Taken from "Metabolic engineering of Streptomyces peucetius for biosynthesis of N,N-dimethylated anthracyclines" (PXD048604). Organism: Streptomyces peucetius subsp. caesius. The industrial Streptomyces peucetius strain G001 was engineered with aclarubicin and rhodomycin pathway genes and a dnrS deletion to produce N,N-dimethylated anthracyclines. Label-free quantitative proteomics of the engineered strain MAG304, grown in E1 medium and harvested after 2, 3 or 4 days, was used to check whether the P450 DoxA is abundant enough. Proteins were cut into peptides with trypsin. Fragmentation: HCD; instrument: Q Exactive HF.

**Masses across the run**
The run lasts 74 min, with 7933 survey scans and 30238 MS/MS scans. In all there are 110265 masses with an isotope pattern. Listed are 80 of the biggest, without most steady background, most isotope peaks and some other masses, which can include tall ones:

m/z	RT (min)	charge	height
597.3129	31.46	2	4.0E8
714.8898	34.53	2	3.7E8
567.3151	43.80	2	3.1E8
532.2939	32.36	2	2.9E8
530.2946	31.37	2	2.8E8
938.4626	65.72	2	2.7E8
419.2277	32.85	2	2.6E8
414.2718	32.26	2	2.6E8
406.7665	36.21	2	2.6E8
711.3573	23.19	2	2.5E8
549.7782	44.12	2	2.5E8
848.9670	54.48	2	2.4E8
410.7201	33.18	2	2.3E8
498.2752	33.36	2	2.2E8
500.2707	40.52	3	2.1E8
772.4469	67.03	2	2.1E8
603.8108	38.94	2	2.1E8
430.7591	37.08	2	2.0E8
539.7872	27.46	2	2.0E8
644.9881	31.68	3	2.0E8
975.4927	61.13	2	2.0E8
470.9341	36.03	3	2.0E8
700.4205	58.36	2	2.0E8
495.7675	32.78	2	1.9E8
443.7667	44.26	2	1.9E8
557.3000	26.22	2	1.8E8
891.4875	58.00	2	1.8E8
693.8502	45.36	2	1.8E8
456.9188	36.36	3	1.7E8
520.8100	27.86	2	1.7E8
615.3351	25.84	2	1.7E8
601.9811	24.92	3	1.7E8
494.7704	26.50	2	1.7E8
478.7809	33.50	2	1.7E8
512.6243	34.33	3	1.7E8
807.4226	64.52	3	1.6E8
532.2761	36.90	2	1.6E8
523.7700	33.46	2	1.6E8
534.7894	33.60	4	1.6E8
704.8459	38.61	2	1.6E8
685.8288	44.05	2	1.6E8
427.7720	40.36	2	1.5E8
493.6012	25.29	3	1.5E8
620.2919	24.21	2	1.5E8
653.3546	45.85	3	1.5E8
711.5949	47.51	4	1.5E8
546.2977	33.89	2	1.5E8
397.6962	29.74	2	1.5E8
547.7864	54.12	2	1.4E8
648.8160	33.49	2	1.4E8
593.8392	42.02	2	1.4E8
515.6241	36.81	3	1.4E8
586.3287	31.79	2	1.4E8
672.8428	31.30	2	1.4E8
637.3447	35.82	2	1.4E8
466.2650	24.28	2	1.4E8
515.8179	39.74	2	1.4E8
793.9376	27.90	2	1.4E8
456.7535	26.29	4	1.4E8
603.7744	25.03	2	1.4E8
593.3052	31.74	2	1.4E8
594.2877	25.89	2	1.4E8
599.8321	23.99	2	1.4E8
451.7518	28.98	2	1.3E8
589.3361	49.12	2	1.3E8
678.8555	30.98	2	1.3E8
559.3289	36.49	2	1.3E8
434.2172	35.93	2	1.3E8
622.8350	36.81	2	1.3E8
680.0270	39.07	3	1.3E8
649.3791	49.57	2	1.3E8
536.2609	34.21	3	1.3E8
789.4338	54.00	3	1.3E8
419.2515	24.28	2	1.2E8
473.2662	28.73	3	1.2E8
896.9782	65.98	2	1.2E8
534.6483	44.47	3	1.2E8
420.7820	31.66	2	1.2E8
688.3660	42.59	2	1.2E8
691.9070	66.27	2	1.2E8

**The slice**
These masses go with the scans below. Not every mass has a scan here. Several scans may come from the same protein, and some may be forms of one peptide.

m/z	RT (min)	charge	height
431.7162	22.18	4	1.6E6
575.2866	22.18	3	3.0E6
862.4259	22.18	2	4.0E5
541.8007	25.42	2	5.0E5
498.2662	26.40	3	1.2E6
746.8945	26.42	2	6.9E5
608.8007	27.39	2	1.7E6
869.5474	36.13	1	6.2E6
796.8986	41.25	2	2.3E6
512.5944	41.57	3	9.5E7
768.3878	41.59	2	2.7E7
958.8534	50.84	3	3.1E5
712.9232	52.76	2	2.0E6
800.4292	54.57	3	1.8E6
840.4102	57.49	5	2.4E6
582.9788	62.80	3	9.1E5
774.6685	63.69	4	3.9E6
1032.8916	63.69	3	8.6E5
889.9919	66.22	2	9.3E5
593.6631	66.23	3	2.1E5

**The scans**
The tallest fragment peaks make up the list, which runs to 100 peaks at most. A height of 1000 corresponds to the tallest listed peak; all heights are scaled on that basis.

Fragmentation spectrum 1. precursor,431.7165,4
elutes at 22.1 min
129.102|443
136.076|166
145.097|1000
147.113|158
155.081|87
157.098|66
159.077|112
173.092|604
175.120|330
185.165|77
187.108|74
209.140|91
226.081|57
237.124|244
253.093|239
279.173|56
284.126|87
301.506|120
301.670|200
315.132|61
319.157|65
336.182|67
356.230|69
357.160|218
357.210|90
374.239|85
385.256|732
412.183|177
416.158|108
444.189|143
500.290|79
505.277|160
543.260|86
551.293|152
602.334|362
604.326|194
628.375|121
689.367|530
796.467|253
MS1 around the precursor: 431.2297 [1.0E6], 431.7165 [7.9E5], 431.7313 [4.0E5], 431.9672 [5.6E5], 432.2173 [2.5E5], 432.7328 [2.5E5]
Labelled peaks: y1 +R = 175.12, y3 +PI = 385.26, y4 +D = 500.29, y5 +K = 628.38, y7 +PA = 796.47, y11++ = 604.33, a2 = 237.12, internal PGE = 284.13, internal GEQ = 315.13, internal PGEQ = 412.18, internal YDH = 416.16, imm(Y) = 136.08
Top candidate: TYDHPGEQPAKDPIR - 90%

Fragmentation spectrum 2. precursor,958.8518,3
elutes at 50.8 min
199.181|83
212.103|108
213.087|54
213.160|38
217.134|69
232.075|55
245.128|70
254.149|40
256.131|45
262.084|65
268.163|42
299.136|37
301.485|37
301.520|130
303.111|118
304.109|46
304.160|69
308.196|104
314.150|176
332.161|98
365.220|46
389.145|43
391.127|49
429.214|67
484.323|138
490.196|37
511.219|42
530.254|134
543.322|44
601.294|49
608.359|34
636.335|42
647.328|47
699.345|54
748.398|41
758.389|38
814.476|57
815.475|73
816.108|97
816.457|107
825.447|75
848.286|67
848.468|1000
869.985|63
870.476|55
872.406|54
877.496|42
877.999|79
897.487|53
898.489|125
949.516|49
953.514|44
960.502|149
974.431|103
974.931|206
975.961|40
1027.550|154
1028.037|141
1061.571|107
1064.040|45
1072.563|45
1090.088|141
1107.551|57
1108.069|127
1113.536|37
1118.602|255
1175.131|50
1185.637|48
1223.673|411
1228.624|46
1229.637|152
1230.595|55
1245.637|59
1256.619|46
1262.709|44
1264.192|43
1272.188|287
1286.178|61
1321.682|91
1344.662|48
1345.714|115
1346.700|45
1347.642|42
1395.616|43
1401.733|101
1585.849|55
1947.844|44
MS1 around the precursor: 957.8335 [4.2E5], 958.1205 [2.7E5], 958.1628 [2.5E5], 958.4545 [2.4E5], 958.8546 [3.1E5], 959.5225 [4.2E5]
Labelled peaks: y11++ = 608.36, y17++ = 869.99, y18++ +G = 898.49, y21++ +PQT = 1061.57, y22++ +G = 1090.09, y23++ +G = 1118.60, y24++ +L = 1175.13, y25++ +P = 1223.67, y26++ +P = 1272.19, y26+++ = 848.47, y27++ +F = 1345.71, y27+++ = 897.49, b3 +SPF = 332.16, b4 +P = 429.21, b3-H2O = 314.15, b10-H2O = 960.50, a3 = 304.16, internal GGP = 212.10, internal PLG = 268.16, internal PPL = 308.20
Top candidate: SPFPPLGGPQTGPGTGPNPILAQRPAPPR - 90%

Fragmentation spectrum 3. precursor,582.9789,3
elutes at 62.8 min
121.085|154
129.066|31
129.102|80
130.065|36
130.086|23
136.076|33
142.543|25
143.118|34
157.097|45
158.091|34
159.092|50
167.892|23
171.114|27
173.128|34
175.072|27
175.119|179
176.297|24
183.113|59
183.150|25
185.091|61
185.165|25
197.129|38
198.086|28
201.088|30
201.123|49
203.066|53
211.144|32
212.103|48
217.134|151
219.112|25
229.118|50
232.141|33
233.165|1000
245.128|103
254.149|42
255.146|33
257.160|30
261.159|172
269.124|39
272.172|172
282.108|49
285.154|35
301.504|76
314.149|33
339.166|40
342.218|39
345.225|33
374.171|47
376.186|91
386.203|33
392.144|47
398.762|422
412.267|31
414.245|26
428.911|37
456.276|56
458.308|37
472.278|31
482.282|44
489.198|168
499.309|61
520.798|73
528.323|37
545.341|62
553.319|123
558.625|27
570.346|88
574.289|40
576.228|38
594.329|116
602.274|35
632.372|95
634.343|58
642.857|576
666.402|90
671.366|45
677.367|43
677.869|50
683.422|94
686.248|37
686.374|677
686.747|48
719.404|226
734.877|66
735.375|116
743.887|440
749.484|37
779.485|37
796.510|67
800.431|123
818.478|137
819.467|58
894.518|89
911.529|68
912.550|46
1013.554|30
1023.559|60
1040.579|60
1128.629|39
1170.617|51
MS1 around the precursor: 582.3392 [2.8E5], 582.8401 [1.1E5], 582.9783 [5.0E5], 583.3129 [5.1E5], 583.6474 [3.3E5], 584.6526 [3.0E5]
Labelled peaks: y1 +R = 175.12, y2 +P = 272.17, y4 +AR = 499.31, y5 +A = 570.35, y6 +L = 683.42, y6++ = 342.22, y7 +I = 796.51, y7++ = 398.76, y8 +D = 911.53, y8++ = 456.28, y9 +E = 1040.58, y9++ = 520.80, y10++ +F = 594.33, y11++ +P = 642.86, y12++ +S = 686.37, y13++ +D = 743.89, y14++ +L = 800.43, b2 +FL = 261.16, b3 +D = 376.19, y1-NH3 = 158.09, y2-NH3 = 255.15, y4-NH3 = 482.28, y5-NH3 = 553.32, y6-NH3 = 666.40, y7-NH3 = 779.49, y8-NH3 = 894.52, y9-NH3 = 1023.56, y10-NH3 = 1170.62, y11-NH3++ = 634.34, y12-H2O++ = 677.37, y12-NH3++ = 677.87, y13-H2O++ = 734.88, y13-NH3++ = 735.38, a2 = 233.17, internal SP-CO = 157.10, internal DS-CO = 175.07, internal SP = 185.09, internal LD-CO = 201.12, internal DS = 203.07, internal PF-CO = 217.13, internal LD = 229.12, internal PF = 245.13, internal PFE = 374.17, internal FED = 392.14, internal LAAR = 412.27, internal PFED = 489.20
Top candidate: FLDSPFEDILAARPR - 99%
Protein: RNA methyltransferase (OGH68_06655, A0ABY6I611)

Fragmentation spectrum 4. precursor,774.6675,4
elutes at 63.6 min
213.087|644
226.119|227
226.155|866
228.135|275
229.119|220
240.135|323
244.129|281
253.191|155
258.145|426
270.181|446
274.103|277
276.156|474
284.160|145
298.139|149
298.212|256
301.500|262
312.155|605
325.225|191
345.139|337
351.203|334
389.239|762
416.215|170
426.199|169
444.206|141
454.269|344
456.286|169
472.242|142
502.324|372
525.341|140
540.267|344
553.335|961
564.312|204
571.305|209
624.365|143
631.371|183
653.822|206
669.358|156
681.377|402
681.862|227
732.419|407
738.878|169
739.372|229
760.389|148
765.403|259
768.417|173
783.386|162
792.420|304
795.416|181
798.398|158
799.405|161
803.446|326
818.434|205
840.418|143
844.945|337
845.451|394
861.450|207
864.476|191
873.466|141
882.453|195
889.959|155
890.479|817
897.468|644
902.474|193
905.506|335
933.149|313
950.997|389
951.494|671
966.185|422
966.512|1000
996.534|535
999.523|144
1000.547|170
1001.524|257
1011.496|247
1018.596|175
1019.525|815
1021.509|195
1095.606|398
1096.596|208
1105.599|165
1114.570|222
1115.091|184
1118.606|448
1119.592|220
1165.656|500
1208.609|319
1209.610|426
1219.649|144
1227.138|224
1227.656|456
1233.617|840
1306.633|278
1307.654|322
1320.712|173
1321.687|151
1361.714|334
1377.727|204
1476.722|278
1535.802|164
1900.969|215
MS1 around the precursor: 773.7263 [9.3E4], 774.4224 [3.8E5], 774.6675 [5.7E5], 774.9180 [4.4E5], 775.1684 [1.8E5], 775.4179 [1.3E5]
Labelled peaks: y2 +EK = 276.16, y3 +L = 389.24, y4 +I = 502.32, y5 +E = 631.37, y6 +T = 732.42, y7 +A = 803.45, y8 +S = 890.48, y9 +E = 1019.53, y10 +V = 1118.61, y11 +D = 1233.62, y12 +K = 1361.71, y13 +D = 1476.72, y13++ = 738.88, y14++ +L = 795.42, y15++ +V = 844.95, y16++ +D = 902.47, y17 +P = 1900.97, y17++ = 951.00, y20++ +VEV = 1114.57, y22++ +PK = 1227.14, y22+++ = 818.43, y26+++ = 933.15, y27+++ +V = 966.19, b3 +VVV = 298.21, b6 +SEG = 571.31, b11 = 1095.61, y2-H2O = 258.15, y8-NH3 = 873.47, y9-H2O = 1001.52, internal GAP = 226.12, internal SEG = 274.10, internal VPD = 312.16, internal PKV = 325.23, internal SEGA = 345.14, internal PKVE = 454.27, internal LDKD = 472.24, internal PDVLD = 540.27, internal PKVEV = 553.34, y15++ 13C = 845.45, y17++ 13C = 951.49, y27+++ 13C = 966.51
Top candidate: VVVSEGAPKVEVPDVLDKDVESATEILEK via the M+1 peak - 99%

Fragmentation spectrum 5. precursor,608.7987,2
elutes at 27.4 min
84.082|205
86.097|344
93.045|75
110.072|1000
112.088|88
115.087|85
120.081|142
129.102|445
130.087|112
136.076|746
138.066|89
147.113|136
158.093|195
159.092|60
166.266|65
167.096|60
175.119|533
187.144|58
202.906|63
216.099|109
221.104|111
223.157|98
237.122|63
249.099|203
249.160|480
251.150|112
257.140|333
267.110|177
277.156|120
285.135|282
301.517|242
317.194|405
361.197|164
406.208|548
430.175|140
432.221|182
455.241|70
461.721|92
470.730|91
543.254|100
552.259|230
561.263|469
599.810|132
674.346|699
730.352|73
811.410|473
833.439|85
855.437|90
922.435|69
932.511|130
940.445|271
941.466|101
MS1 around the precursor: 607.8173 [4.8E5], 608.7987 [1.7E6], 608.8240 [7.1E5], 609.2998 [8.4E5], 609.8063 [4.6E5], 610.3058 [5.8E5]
Labelled peaks: y1 +R = 175.12, y3 +AA = 317.19, y4 +D = 432.22, y5 +E = 561.26, y6 +L = 674.35, y7 +H = 811.41, y7++ = 406.21, y8 +E = 940.45, y8++ = 470.73, y9++ +Y = 552.26, b2 +LY = 277.16, b4 +EH = 543.25, y1-NH3 = 158.09, y8-H2O = 922.44, y8-H2O++ = 461.72, a2 = 249.16, internal HL-CO = 223.16, internal EH-H2O = 249.10, internal HL = 251.15, internal EH = 267.11, internal YEH = 430.18, imm(L/I) = 86.10, imm(H) = 110.07, imm(R-NH3) = 112.09, imm(Y) = 136.08
Top candidate: LYEHLEDAAR - 90%

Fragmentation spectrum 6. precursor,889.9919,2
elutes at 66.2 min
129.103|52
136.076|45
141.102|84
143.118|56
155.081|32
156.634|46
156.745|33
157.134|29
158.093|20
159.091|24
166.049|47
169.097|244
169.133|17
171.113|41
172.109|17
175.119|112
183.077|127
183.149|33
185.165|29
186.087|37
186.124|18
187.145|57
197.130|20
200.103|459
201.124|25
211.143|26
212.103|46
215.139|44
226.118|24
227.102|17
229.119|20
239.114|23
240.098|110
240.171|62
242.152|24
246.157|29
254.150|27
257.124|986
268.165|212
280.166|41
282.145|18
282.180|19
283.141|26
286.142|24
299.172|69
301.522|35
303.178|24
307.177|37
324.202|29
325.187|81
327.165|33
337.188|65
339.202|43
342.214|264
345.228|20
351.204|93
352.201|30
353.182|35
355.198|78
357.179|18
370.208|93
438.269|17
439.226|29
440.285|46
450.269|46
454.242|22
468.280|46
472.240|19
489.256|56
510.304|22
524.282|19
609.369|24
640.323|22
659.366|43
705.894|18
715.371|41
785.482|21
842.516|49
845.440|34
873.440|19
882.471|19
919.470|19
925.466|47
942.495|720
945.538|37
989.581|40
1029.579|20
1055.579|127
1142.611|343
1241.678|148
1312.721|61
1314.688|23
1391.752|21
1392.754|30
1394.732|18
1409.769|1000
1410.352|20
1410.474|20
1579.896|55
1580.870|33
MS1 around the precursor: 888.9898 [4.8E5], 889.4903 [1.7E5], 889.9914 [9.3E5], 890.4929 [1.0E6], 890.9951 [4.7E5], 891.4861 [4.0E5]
Labelled peaks: y1 +R = 175.12, y2 +Q = 303.18, y3 +W = 489.26, y5 +GL = 659.37, y6 +W = 845.44, y7 +P = 942.50, y8 +L = 1055.58, y9 +S = 1142.61, y10 +V = 1241.68, y11 +A = 1312.72, y12 +P = 1409.77, b2 +AQ = 200.10, b3 +G = 257.12, b4 +L = 370.21, y1-NH3 = 158.09, y7-NH3 = 925.47, y12-H2O = 1391.75, y12-NH3 = 1392.75, b2-NH3 = 183.08, b3-H2O = 239.11, b3-NH3 = 240.10, b4-H2O = 352.20, b4-NH3 = 353.18, a2 = 172.11, a4 = 342.21, internal PA-CO = 141.10, internal GL-CO = 143.12, internal PA = 169.10, internal GL = 171.11, internal LP-CO = 183.15, internal QG = 186.09, internal SL = 201.12, internal LP = 211.14, internal GLP = 268.17, internal LPA = 282.18, internal QGL = 299.17, internal GLPA = 339.20, internal PAVS = 355.20, internal LPWG = 454.24, internal PAVSL = 468.28, internal PWGLW = 640.32, imm(W) = 159.09
Top candidate: AQGLPAVSLPWGLWQR - 99%

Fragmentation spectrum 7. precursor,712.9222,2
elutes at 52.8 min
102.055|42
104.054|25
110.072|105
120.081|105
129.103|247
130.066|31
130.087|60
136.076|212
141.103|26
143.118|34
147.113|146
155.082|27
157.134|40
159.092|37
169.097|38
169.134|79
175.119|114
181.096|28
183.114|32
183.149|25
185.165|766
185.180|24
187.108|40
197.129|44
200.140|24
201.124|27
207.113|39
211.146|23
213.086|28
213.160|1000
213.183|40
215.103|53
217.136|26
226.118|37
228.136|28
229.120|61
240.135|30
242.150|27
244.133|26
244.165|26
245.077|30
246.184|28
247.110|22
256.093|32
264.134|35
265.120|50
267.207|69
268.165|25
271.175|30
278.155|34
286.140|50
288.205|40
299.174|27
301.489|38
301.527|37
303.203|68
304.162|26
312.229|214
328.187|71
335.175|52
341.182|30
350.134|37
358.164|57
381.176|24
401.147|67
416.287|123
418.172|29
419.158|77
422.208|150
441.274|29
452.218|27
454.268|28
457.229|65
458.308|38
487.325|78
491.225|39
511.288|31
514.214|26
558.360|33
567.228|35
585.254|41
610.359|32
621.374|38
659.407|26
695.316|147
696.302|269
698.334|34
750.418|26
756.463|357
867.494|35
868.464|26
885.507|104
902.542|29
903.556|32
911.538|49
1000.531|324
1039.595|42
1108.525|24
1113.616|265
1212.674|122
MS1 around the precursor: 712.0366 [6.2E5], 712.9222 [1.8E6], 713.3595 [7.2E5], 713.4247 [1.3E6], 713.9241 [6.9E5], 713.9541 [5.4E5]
Labelled peaks: y1 +K = 147.11, y2 +V = 246.18, y3 +G = 303.20, y4 +L = 416.29, y5 +A = 487.33, y6 +A = 558.36, y7 +T = 659.41, y8 +P = 756.46, y9 +E = 885.51, y10 +D = 1000.53, y11 +L = 1113.62, y12 +V = 1212.67, b2 +VL = 213.16, b3 +V = 312.23, y1-H2O = 129.10, y1-NH3 = 130.09, a2 = 185.17, internal LD-CO = 201.12, internal LD = 229.12, internal ALG = 242.15, internal DE = 245.08, internal VLD = 328.19, internal PTAA = 341.18, internal LDE = 358.16, internal LVLD = 441.27, internal PTAAL = 454.27, internal VLDE = 457.23, internal PTAALG = 511.29, imm(E) = 102.06
Top candidate: VLVLDEPTAALGVK - 99%

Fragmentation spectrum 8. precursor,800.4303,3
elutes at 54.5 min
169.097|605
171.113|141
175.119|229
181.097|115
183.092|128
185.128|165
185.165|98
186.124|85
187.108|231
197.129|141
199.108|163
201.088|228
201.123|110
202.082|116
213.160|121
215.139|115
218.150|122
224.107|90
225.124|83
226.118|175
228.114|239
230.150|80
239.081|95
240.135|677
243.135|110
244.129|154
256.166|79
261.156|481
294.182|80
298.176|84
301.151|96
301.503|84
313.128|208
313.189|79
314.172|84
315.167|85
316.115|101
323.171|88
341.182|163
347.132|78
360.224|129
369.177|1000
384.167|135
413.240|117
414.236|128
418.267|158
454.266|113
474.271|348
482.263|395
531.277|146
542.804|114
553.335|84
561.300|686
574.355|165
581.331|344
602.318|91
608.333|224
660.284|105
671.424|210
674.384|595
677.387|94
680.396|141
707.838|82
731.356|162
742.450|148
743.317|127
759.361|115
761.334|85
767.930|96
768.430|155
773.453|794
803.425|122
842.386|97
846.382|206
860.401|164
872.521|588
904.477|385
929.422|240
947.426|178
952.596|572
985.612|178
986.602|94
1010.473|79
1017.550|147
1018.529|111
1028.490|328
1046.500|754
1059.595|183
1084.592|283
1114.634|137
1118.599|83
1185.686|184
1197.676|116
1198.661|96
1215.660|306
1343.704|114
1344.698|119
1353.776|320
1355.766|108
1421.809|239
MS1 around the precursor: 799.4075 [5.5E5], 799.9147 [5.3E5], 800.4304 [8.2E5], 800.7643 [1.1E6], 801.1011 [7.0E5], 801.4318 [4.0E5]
Labelled peaks: y2 +NK = 261.16, y3 +V = 360.22, y4 +N = 474.27, y5 +S = 561.30, y6 +L = 674.38, y7 +V = 773.45, y8 +V = 872.52, y9 +L = 985.61, y11 +AE = 1185.69, y13 +PA = 1353.78, y13++ = 677.39, b2 +SV = 187.11, b5 +TKD = 531.28, b6 +A = 602.32, b7 +E = 731.36, b8 +D = 846.38, b9 +T = 947.43, b10 +V = 1046.50, b14++ = 707.84, y2-NH3 = 244.13, b2-H2O = 169.10, b9-H2O = 929.42, b10-H2O = 1028.49, internal PAA = 240.14, internal TVP = 298.18, internal SNV = 301.15, internal AEL = 314.17, internal KDA = 315.17, internal DAE = 316.12, internal PAAE = 369.18, internal AELV = 413.24, internal VLSN = 414.24, internal PAAEL = 482.26, internal PAAELV = 581.33
Top candidate: SVTKDAEDTVPAAELVVLSNVNK - 99%

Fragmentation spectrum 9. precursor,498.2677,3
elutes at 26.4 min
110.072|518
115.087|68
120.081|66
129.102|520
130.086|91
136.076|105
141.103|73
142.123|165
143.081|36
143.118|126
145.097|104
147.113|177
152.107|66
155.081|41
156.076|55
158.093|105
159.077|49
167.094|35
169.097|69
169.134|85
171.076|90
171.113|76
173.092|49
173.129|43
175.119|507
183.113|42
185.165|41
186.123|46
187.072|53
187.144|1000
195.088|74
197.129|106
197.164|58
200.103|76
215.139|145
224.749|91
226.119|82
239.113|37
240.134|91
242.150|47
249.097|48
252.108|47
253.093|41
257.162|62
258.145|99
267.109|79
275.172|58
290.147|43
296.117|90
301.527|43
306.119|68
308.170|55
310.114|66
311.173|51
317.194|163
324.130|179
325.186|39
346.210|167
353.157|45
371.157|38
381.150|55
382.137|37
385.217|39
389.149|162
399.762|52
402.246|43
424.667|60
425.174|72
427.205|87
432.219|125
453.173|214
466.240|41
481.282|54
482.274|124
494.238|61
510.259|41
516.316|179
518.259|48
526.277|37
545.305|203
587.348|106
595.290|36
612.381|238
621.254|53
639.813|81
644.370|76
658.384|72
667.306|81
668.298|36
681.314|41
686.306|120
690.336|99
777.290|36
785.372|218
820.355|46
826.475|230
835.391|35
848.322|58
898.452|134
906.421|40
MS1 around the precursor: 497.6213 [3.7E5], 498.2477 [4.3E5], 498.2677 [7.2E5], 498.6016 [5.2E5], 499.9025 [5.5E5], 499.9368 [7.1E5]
Labelled peaks: y1 +K = 147.11, y2 +Q = 275.17, y3 +A = 346.21, y5 +GI = 516.32, y6 +A = 587.35, y7 +A = 658.38, y9 +PA = 826.48, y13++ = 639.81, b2 +TL = 215.14, b6 = 667.31, b8 +PA = 835.39, b9 +A = 906.42, y1-H2O = 129.10, y1-NH3 = 130.09, y2-H2O = 257.16, y2-NH3 = 258.15, y12-H2O++ = 595.29, b2-H2O = 197.13, a2 = 187.14, internal AAG = 200.10, internal PAA = 240.13, internal AGI = 242.15, internal PAAA = 311.17, internal ADH = 324.13, internal DHE = 382.14, internal ADHE = 453.17, imm(H) = 110.07
Top candidate: TLADHEPAAAGIAQK - 90%

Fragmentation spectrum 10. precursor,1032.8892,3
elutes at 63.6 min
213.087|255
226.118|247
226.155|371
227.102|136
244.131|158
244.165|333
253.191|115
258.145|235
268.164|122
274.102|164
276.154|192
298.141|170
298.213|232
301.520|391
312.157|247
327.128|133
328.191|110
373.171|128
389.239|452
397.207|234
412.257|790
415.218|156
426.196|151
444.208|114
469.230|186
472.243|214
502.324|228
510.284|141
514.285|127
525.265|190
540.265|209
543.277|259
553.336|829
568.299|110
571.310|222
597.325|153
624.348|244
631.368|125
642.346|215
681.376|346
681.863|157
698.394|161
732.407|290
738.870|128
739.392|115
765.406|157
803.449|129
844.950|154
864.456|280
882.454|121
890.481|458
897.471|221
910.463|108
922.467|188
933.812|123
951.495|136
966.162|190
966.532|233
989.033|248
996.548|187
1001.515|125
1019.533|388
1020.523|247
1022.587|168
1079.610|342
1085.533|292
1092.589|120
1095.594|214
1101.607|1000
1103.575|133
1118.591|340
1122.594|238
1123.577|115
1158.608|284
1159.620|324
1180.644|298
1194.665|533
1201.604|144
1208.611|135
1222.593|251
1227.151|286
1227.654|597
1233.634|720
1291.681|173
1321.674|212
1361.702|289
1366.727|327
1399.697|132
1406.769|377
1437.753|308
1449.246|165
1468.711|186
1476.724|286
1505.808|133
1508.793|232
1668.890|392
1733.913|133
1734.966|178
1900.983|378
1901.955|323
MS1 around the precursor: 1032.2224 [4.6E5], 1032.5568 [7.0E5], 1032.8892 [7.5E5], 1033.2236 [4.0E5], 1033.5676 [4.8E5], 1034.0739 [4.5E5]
Labelled peaks: y2 +EK = 276.15, y3 +L = 389.24, y4 +I = 502.32, y5 +E = 631.37, y6 +T = 732.41, y7 +A = 803.45, y8 +S = 890.48, y9 +E = 1019.53, y10 +V = 1118.59, y11 +D = 1233.63, y12 +K = 1361.70, y13 +D = 1476.72, y13++ = 738.87, y15++ +VL = 844.95, y17 +PD = 1900.98, y22++ = 1227.15, b3 +VVV = 298.21, b5 +SE = 514.29, b6 +G = 571.31, b7 +A = 642.35, b8 +P = 739.39, b11 +KVE = 1095.59, b12 +V = 1194.67, b14 +PD = 1406.77, b15 +V = 1505.81, b17 +LD = 1733.91, b19++ +KD = 989.03, y2-H2O = 258.15, y9-H2O = 1001.52, internal GAP = 226.12, internal SEG = 274.10, internal VPD = 312.16, internal VSEG = 373.17, internal VVSE = 415.22, internal PDVLD = 540.27, internal PKVEV = 553.34, y22++ 13C = 1227.65
Top candidate: VVVSEGAPKVEVPDVLDKDVESATEILEK via the M+2 peak - 99%

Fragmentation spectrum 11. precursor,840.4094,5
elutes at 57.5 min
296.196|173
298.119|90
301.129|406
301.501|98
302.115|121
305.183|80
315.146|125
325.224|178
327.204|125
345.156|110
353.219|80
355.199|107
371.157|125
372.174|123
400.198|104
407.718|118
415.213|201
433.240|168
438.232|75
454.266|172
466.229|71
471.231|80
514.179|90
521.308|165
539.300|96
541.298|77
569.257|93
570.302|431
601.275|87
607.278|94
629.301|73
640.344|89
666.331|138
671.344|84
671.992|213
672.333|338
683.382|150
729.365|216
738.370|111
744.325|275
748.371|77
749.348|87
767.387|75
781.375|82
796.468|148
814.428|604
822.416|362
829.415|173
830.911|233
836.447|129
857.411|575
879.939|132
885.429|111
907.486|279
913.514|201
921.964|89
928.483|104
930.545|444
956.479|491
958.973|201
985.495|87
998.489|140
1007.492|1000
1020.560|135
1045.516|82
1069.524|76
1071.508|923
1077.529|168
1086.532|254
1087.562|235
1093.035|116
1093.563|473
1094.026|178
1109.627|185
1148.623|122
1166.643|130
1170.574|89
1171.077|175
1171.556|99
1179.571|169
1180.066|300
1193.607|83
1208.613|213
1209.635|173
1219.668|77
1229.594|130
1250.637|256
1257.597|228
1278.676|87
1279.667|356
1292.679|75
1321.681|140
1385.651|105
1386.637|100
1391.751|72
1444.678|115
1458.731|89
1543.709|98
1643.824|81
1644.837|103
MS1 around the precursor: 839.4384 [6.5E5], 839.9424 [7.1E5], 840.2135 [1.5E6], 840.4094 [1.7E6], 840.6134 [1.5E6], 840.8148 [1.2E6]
Labelled peaks: y3 +GTK = 305.18, y4 +Q = 433.24, y5 +H = 570.30, y6 +I = 683.38, y7 +L = 796.47, y10 +YYQ = 1250.64, y11 +A = 1321.68, y12 +H = 1458.73, y14 +GQ = 1643.82, y14++ = 822.42, y15++ +N[+0.9840] = 879.94, y17++ +GT = 958.97, y18++ +P = 1007.49, y18+++ = 671.99, y20++ +GT = 1086.53, y21++ +W = 1179.57, y33+++ = 1208.61, b7 = 744.33, b8 +L = 857.41, b9 +V = 956.48, b10 +D = 1071.51, b11 +W = 1257.60, b11++ = 629.30, b12 +Q = 1385.65, b14 +TG = 1543.71, y8-NH3 = 907.49, y18-H2O++ = 998.49, y20-H2O++ = 1077.53, y21-H2O++ = 1170.57, a8 = 829.42, a9 = 928.48, a11 = 1229.59, internal PVV = 296.20, internal DW = 302.12, internal WQ = 315.15, internal NLV = 327.20, internal WGT = 345.16, internal GPVV = 353.22, internal TGPV = 355.20, internal PGTN[+0.9840] = 371.16, internal PVVWG = 539.30, internal PVVWGT = 640.34, y18+++ 13C = 672.33, y21-H2O++ 13C = 1171.08, y21++ 13C = 1180.07, y14 13C = 1644.84
Top candidate: SVDRDGNLVDWQTGPVVWGTPGTN[+0.9840]GQHAYYQLIHQGTK via the M+2 peak - 90%

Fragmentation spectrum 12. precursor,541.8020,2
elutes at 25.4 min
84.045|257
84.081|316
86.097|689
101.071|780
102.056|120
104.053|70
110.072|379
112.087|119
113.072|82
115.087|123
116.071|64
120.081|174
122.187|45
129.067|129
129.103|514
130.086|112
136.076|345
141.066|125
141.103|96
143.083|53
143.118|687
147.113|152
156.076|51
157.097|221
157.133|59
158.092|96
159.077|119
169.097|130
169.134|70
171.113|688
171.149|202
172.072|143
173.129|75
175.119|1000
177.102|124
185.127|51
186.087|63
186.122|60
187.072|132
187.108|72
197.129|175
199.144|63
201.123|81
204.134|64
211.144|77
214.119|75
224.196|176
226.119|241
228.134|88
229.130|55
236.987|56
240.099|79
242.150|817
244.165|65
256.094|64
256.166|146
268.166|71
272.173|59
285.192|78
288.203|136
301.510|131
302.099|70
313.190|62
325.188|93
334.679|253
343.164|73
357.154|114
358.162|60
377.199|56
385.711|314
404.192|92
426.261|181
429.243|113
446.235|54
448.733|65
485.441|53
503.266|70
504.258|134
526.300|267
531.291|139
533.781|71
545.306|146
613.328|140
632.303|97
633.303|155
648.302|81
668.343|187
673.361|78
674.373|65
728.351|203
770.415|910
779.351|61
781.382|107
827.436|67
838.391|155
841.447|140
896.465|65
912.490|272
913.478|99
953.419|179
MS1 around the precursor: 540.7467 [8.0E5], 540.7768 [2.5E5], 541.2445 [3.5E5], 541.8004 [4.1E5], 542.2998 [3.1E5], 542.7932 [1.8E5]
Labelled peaks: y1 +R = 175.12, y4 +EAA = 446.24, y5 +V = 545.31, y6 +Q = 673.36, y7 +P = 770.42, y7++ = 385.71, y8 +A = 841.45, y9 +A = 912.49, b2 +AV = 171.11, b3 +A = 242.15, b4 +A = 313.19, y1-NH3 = 158.09, y2-NH3 = 229.13, y7-NH3++ = 377.20, a2 = 143.12, a4 = 285.19, internal PQV = 325.19, imm(E-H2O) = 84.05, imm(Q) = 101.07, imm(E) = 102.06, imm(R-NH3) = 112.09
Top candidate: AVAAPQVEAAR - 99%
Protein: Asparagine synthase-related protein (OGH68_17260, A0ABY6ILA5)

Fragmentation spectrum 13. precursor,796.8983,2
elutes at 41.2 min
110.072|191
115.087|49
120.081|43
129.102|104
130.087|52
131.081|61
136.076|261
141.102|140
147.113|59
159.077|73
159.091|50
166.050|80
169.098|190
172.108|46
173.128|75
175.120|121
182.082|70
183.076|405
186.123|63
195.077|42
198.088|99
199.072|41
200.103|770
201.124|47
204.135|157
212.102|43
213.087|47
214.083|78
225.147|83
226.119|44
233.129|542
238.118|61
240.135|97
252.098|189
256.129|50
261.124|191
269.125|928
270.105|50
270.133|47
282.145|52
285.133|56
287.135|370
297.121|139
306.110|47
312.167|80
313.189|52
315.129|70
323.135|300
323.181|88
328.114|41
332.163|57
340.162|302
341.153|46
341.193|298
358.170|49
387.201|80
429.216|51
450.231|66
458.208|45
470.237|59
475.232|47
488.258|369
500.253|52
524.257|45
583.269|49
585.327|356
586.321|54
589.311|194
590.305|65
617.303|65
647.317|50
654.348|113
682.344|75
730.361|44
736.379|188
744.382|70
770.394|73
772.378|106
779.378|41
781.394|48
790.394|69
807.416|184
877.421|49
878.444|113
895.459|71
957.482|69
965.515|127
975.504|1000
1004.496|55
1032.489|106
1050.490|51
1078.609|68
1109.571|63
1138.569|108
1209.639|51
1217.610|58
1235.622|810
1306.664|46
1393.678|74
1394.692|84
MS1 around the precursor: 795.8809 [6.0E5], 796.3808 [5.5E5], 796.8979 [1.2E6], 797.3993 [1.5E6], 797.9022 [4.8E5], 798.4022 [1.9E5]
Labelled peaks: y1 +K = 147.11, y2 +H[+57.0215] = 341.19, y3 +F = 488.26, y4 +T = 589.31, y5 +F = 736.38, y6 +A = 807.42, y8 +PA = 975.50, y9 +Y = 1138.57, y10 +P = 1235.62, y11 +A = 1306.66, b2 +AQ = 200.10, b3 +S = 287.14, b4 +A = 358.17, y1-H2O = 129.10, y1-NH3 = 130.09, y2-H2O = 323.18, y6-NH3 = 790.39, y10-H2O = 1217.61, b2-NH3 = 183.08, b3-H2O = 269.13, b4-H2O = 340.16, a2 = 172.11, internal SA-CO = 131.08, internal AP-CO = 141.10, internal SA = 159.08, internal AP = 169.10, internal PY-CO = 233.13, internal SAP-H2O = 238.12, internal PAA = 240.14, internal SAP = 256.13, internal PY = 261.12, internal APY = 332.16, internal PAAF = 387.20, internal APYP = 429.22, internal PYPAA = 500.25, internal PYPAAF = 647.32, imm(H) = 110.07, imm(F) = 120.08, imm(Y) = 136.08
Top candidate: AQSAPYPAAFTFH[+57.0215]K - 65% or AQSAPYPAAFTFHK[+57.0215] - 10%
Positional isomers that this scan does not fully resolve.

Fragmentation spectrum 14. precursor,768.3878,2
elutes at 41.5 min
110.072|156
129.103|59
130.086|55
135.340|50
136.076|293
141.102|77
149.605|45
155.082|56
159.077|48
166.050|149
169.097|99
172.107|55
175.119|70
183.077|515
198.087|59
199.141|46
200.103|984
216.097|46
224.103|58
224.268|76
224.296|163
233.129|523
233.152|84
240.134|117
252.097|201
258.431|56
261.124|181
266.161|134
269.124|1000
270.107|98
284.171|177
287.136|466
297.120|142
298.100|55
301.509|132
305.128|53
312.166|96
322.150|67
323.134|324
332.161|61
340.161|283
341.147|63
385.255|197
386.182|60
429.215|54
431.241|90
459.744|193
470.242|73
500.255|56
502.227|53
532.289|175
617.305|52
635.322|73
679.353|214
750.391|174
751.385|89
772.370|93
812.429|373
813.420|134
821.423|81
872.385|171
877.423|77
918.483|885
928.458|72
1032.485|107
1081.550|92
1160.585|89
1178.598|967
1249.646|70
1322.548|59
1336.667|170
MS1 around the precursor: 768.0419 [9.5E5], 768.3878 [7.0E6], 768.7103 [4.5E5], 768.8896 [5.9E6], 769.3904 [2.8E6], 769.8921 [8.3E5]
Labelled peaks: y2 +HK = 284.17, y3 +F = 431.24, y4 +T = 532.29, y5 +F = 679.35, y6 +A = 750.39, y7 +A = 821.42, y8 +P = 918.48, y8++ = 459.74, y9 +Y = 1081.55, y10 +P = 1178.60, y11 +A = 1249.65, y12 +S = 1336.67, b2 +AQ = 200.10, b3 +S = 287.14, y1-H2O = 129.10, y1-NH3 = 130.09, y2-H2O = 266.16, y10-H2O = 1160.59, b2-NH3 = 183.08, b3-H2O = 269.12, b3-NH3 = 270.11, b4-H2O = 340.16, b4-NH3 = 341.15, a2 = 172.11, internal AP-CO = 141.10, internal SA = 159.08, internal AP = 169.10, internal QS-H2O = 198.09, internal QS = 216.10, internal PY-CO = 233.13, internal PAA = 240.13, internal PY = 261.12, internal APY = 332.16, internal TFH = 386.18, internal APYP = 429.22, internal PAAFTF = 635.32, imm(H) = 110.07, imm(Y) = 136.08
Top candidate: AQSAPYPAAFTFHK - 99%

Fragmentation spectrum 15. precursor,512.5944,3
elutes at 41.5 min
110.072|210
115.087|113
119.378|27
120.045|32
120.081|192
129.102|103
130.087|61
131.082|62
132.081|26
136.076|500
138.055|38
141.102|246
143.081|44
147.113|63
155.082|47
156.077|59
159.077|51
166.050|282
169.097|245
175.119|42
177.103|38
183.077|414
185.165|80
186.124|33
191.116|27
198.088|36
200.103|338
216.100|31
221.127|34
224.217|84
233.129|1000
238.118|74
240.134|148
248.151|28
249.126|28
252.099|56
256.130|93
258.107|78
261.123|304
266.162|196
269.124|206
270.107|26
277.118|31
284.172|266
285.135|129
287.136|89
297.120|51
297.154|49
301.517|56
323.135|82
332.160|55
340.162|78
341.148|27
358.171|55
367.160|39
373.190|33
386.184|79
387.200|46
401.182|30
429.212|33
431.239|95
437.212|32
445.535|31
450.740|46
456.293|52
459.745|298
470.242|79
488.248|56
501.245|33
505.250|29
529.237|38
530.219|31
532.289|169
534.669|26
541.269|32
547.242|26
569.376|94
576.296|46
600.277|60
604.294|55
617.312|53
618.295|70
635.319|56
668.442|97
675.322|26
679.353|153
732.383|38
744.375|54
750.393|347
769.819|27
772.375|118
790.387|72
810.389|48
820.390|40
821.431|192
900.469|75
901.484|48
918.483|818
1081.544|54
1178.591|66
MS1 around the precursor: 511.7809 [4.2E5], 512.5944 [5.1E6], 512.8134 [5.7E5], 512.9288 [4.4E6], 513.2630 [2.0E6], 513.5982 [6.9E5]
Same neutral mass as scan 14, at another charge and at about the same time. Shared peaks include that scan's y4, y5, y6, y7, y8, y8++, y9 and y10.
Labelled peaks: y1 +K = 147.11, y2 +H = 284.17, y3 +F = 431.24, y4 +T = 532.29, y5 +F = 679.35, y6 +A = 750.39, y7 +A = 821.43, y8 +P = 918.48, y8++ = 459.75, y9 +Y = 1081.54, y9++ = 541.27, y10 +P = 1178.59, b2 +AQ = 200.10, b3 +S = 287.14, b4 +A = 358.17, b6 +PY = 618.30, y1-H2O = 129.10, y1-NH3 = 130.09, y2-H2O = 266.16, y6-H2O = 732.38, y8-H2O = 900.47, y8-H2O++ = 450.74, b2-NH3 = 183.08, b3-H2O = 269.12, b3-NH3 = 270.11, b4-H2O = 340.16, b4-NH3 = 341.15, b5-H2O = 437.21, b6-H2O = 600.28, internal AA-CO = 115.09, internal SA-CO = 131.08, internal AP-CO = 141.10, internal AA = 143.08, internal SA = 159.08, internal AP = 169.10, internal QS-H2O = 198.09, internal QS = 216.10, internal PY-CO = 233.13, internal SAP-H2O = 238.12, internal PAA = 240.13, internal SAP = 256.13, internal PY = 261.12, internal FH = 285.14, internal APY = 332.16, internal TFH = 386.18, internal PAAF = 387.20, internal APYP = 429.21, internal PAAFT = 488.25, internal PAAFTF = 635.32, imm(H) = 110.07, imm(F) = 120.08, imm(Y) = 136.08
Top candidate: AQSAPYPAAFTFHK - 99%

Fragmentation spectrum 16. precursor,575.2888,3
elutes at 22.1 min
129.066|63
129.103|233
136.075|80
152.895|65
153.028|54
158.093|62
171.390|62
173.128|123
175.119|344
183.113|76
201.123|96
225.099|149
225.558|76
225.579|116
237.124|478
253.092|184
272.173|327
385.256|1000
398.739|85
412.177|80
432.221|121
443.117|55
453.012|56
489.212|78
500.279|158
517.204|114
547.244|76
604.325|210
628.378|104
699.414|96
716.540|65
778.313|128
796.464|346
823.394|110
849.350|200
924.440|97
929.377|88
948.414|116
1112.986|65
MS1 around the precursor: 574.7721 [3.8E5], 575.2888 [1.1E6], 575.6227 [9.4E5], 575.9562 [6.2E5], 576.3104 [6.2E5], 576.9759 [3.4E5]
Same neutral mass as scan 1, at another charge and at about the same time. The peaks in common include scan 1's y1, y3, y4, y5, y7 and y11++.
Labelled peaks: y1 +R = 175.12, y3 +PI = 385.26, y4 +D = 500.28, y5 +K = 628.38, y6 +A = 699.41, y7 +P = 796.46, y7++ = 398.74, y11++ = 604.33, b4 = 517.20, y1-NH3 = 158.09, a2 = 237.12, a4 = 489.21, internal DH-CO = 225.10, internal DH = 253.09, imm(Y) = 136.08
Top candidate: TYDHPGEQPAKDPIR - 99%

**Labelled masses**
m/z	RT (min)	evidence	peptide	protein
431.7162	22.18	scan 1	TYDHPGEQPAKDPIR	-
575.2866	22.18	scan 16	TYDHPGEQPAKDPIR	-
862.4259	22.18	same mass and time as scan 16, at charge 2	TYDHPGEQPAKDPIR	-
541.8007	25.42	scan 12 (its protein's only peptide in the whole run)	AVAAPQVEAAR	Asparagine synthase-related protein (A0ABY6ILA5) (rests on one peptide)
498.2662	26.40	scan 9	TLADHEPAAAGIAQK	-
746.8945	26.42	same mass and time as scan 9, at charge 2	TLADHEPAAAGIAQK	-
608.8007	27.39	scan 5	LYEHLEDAAR	-
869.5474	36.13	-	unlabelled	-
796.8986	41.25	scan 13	AQSAPYPAAFTFH[+57.0215]K (uncertain)	-
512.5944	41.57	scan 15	AQSAPYPAAFTFHK	-
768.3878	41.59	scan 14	AQSAPYPAAFTFHK	-
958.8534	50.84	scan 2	SPFPPLGGPQTGPGTGPNPILAQRPAPPR	-
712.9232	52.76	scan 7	VLVLDEPTAALGVK	-
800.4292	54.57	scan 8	SVTKDAEDTVPAAELVVLSNVNK	-
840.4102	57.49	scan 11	SVDRDGNLVDWQTGPVVWGTPGTN[+0.9840]GQHAYYQLIHQGTK via the M+2 peak	-
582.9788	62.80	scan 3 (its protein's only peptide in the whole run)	FLDSPFEDILAARPR	RNA methyltransferase (A0ABY6I611) (rests on one peptide)
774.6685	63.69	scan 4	VVVSEGAPKVEVPDVLDKDVESATEILEK via the M+1 peak	-
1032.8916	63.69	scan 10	VVVSEGAPKVEVPDVLDKDVESATEILEK via the M+2 peak	-
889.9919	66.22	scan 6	AQGLPAVSLPWGLWQR	-
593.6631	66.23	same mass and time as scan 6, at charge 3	AQGLPAVSLPWGLWQR	-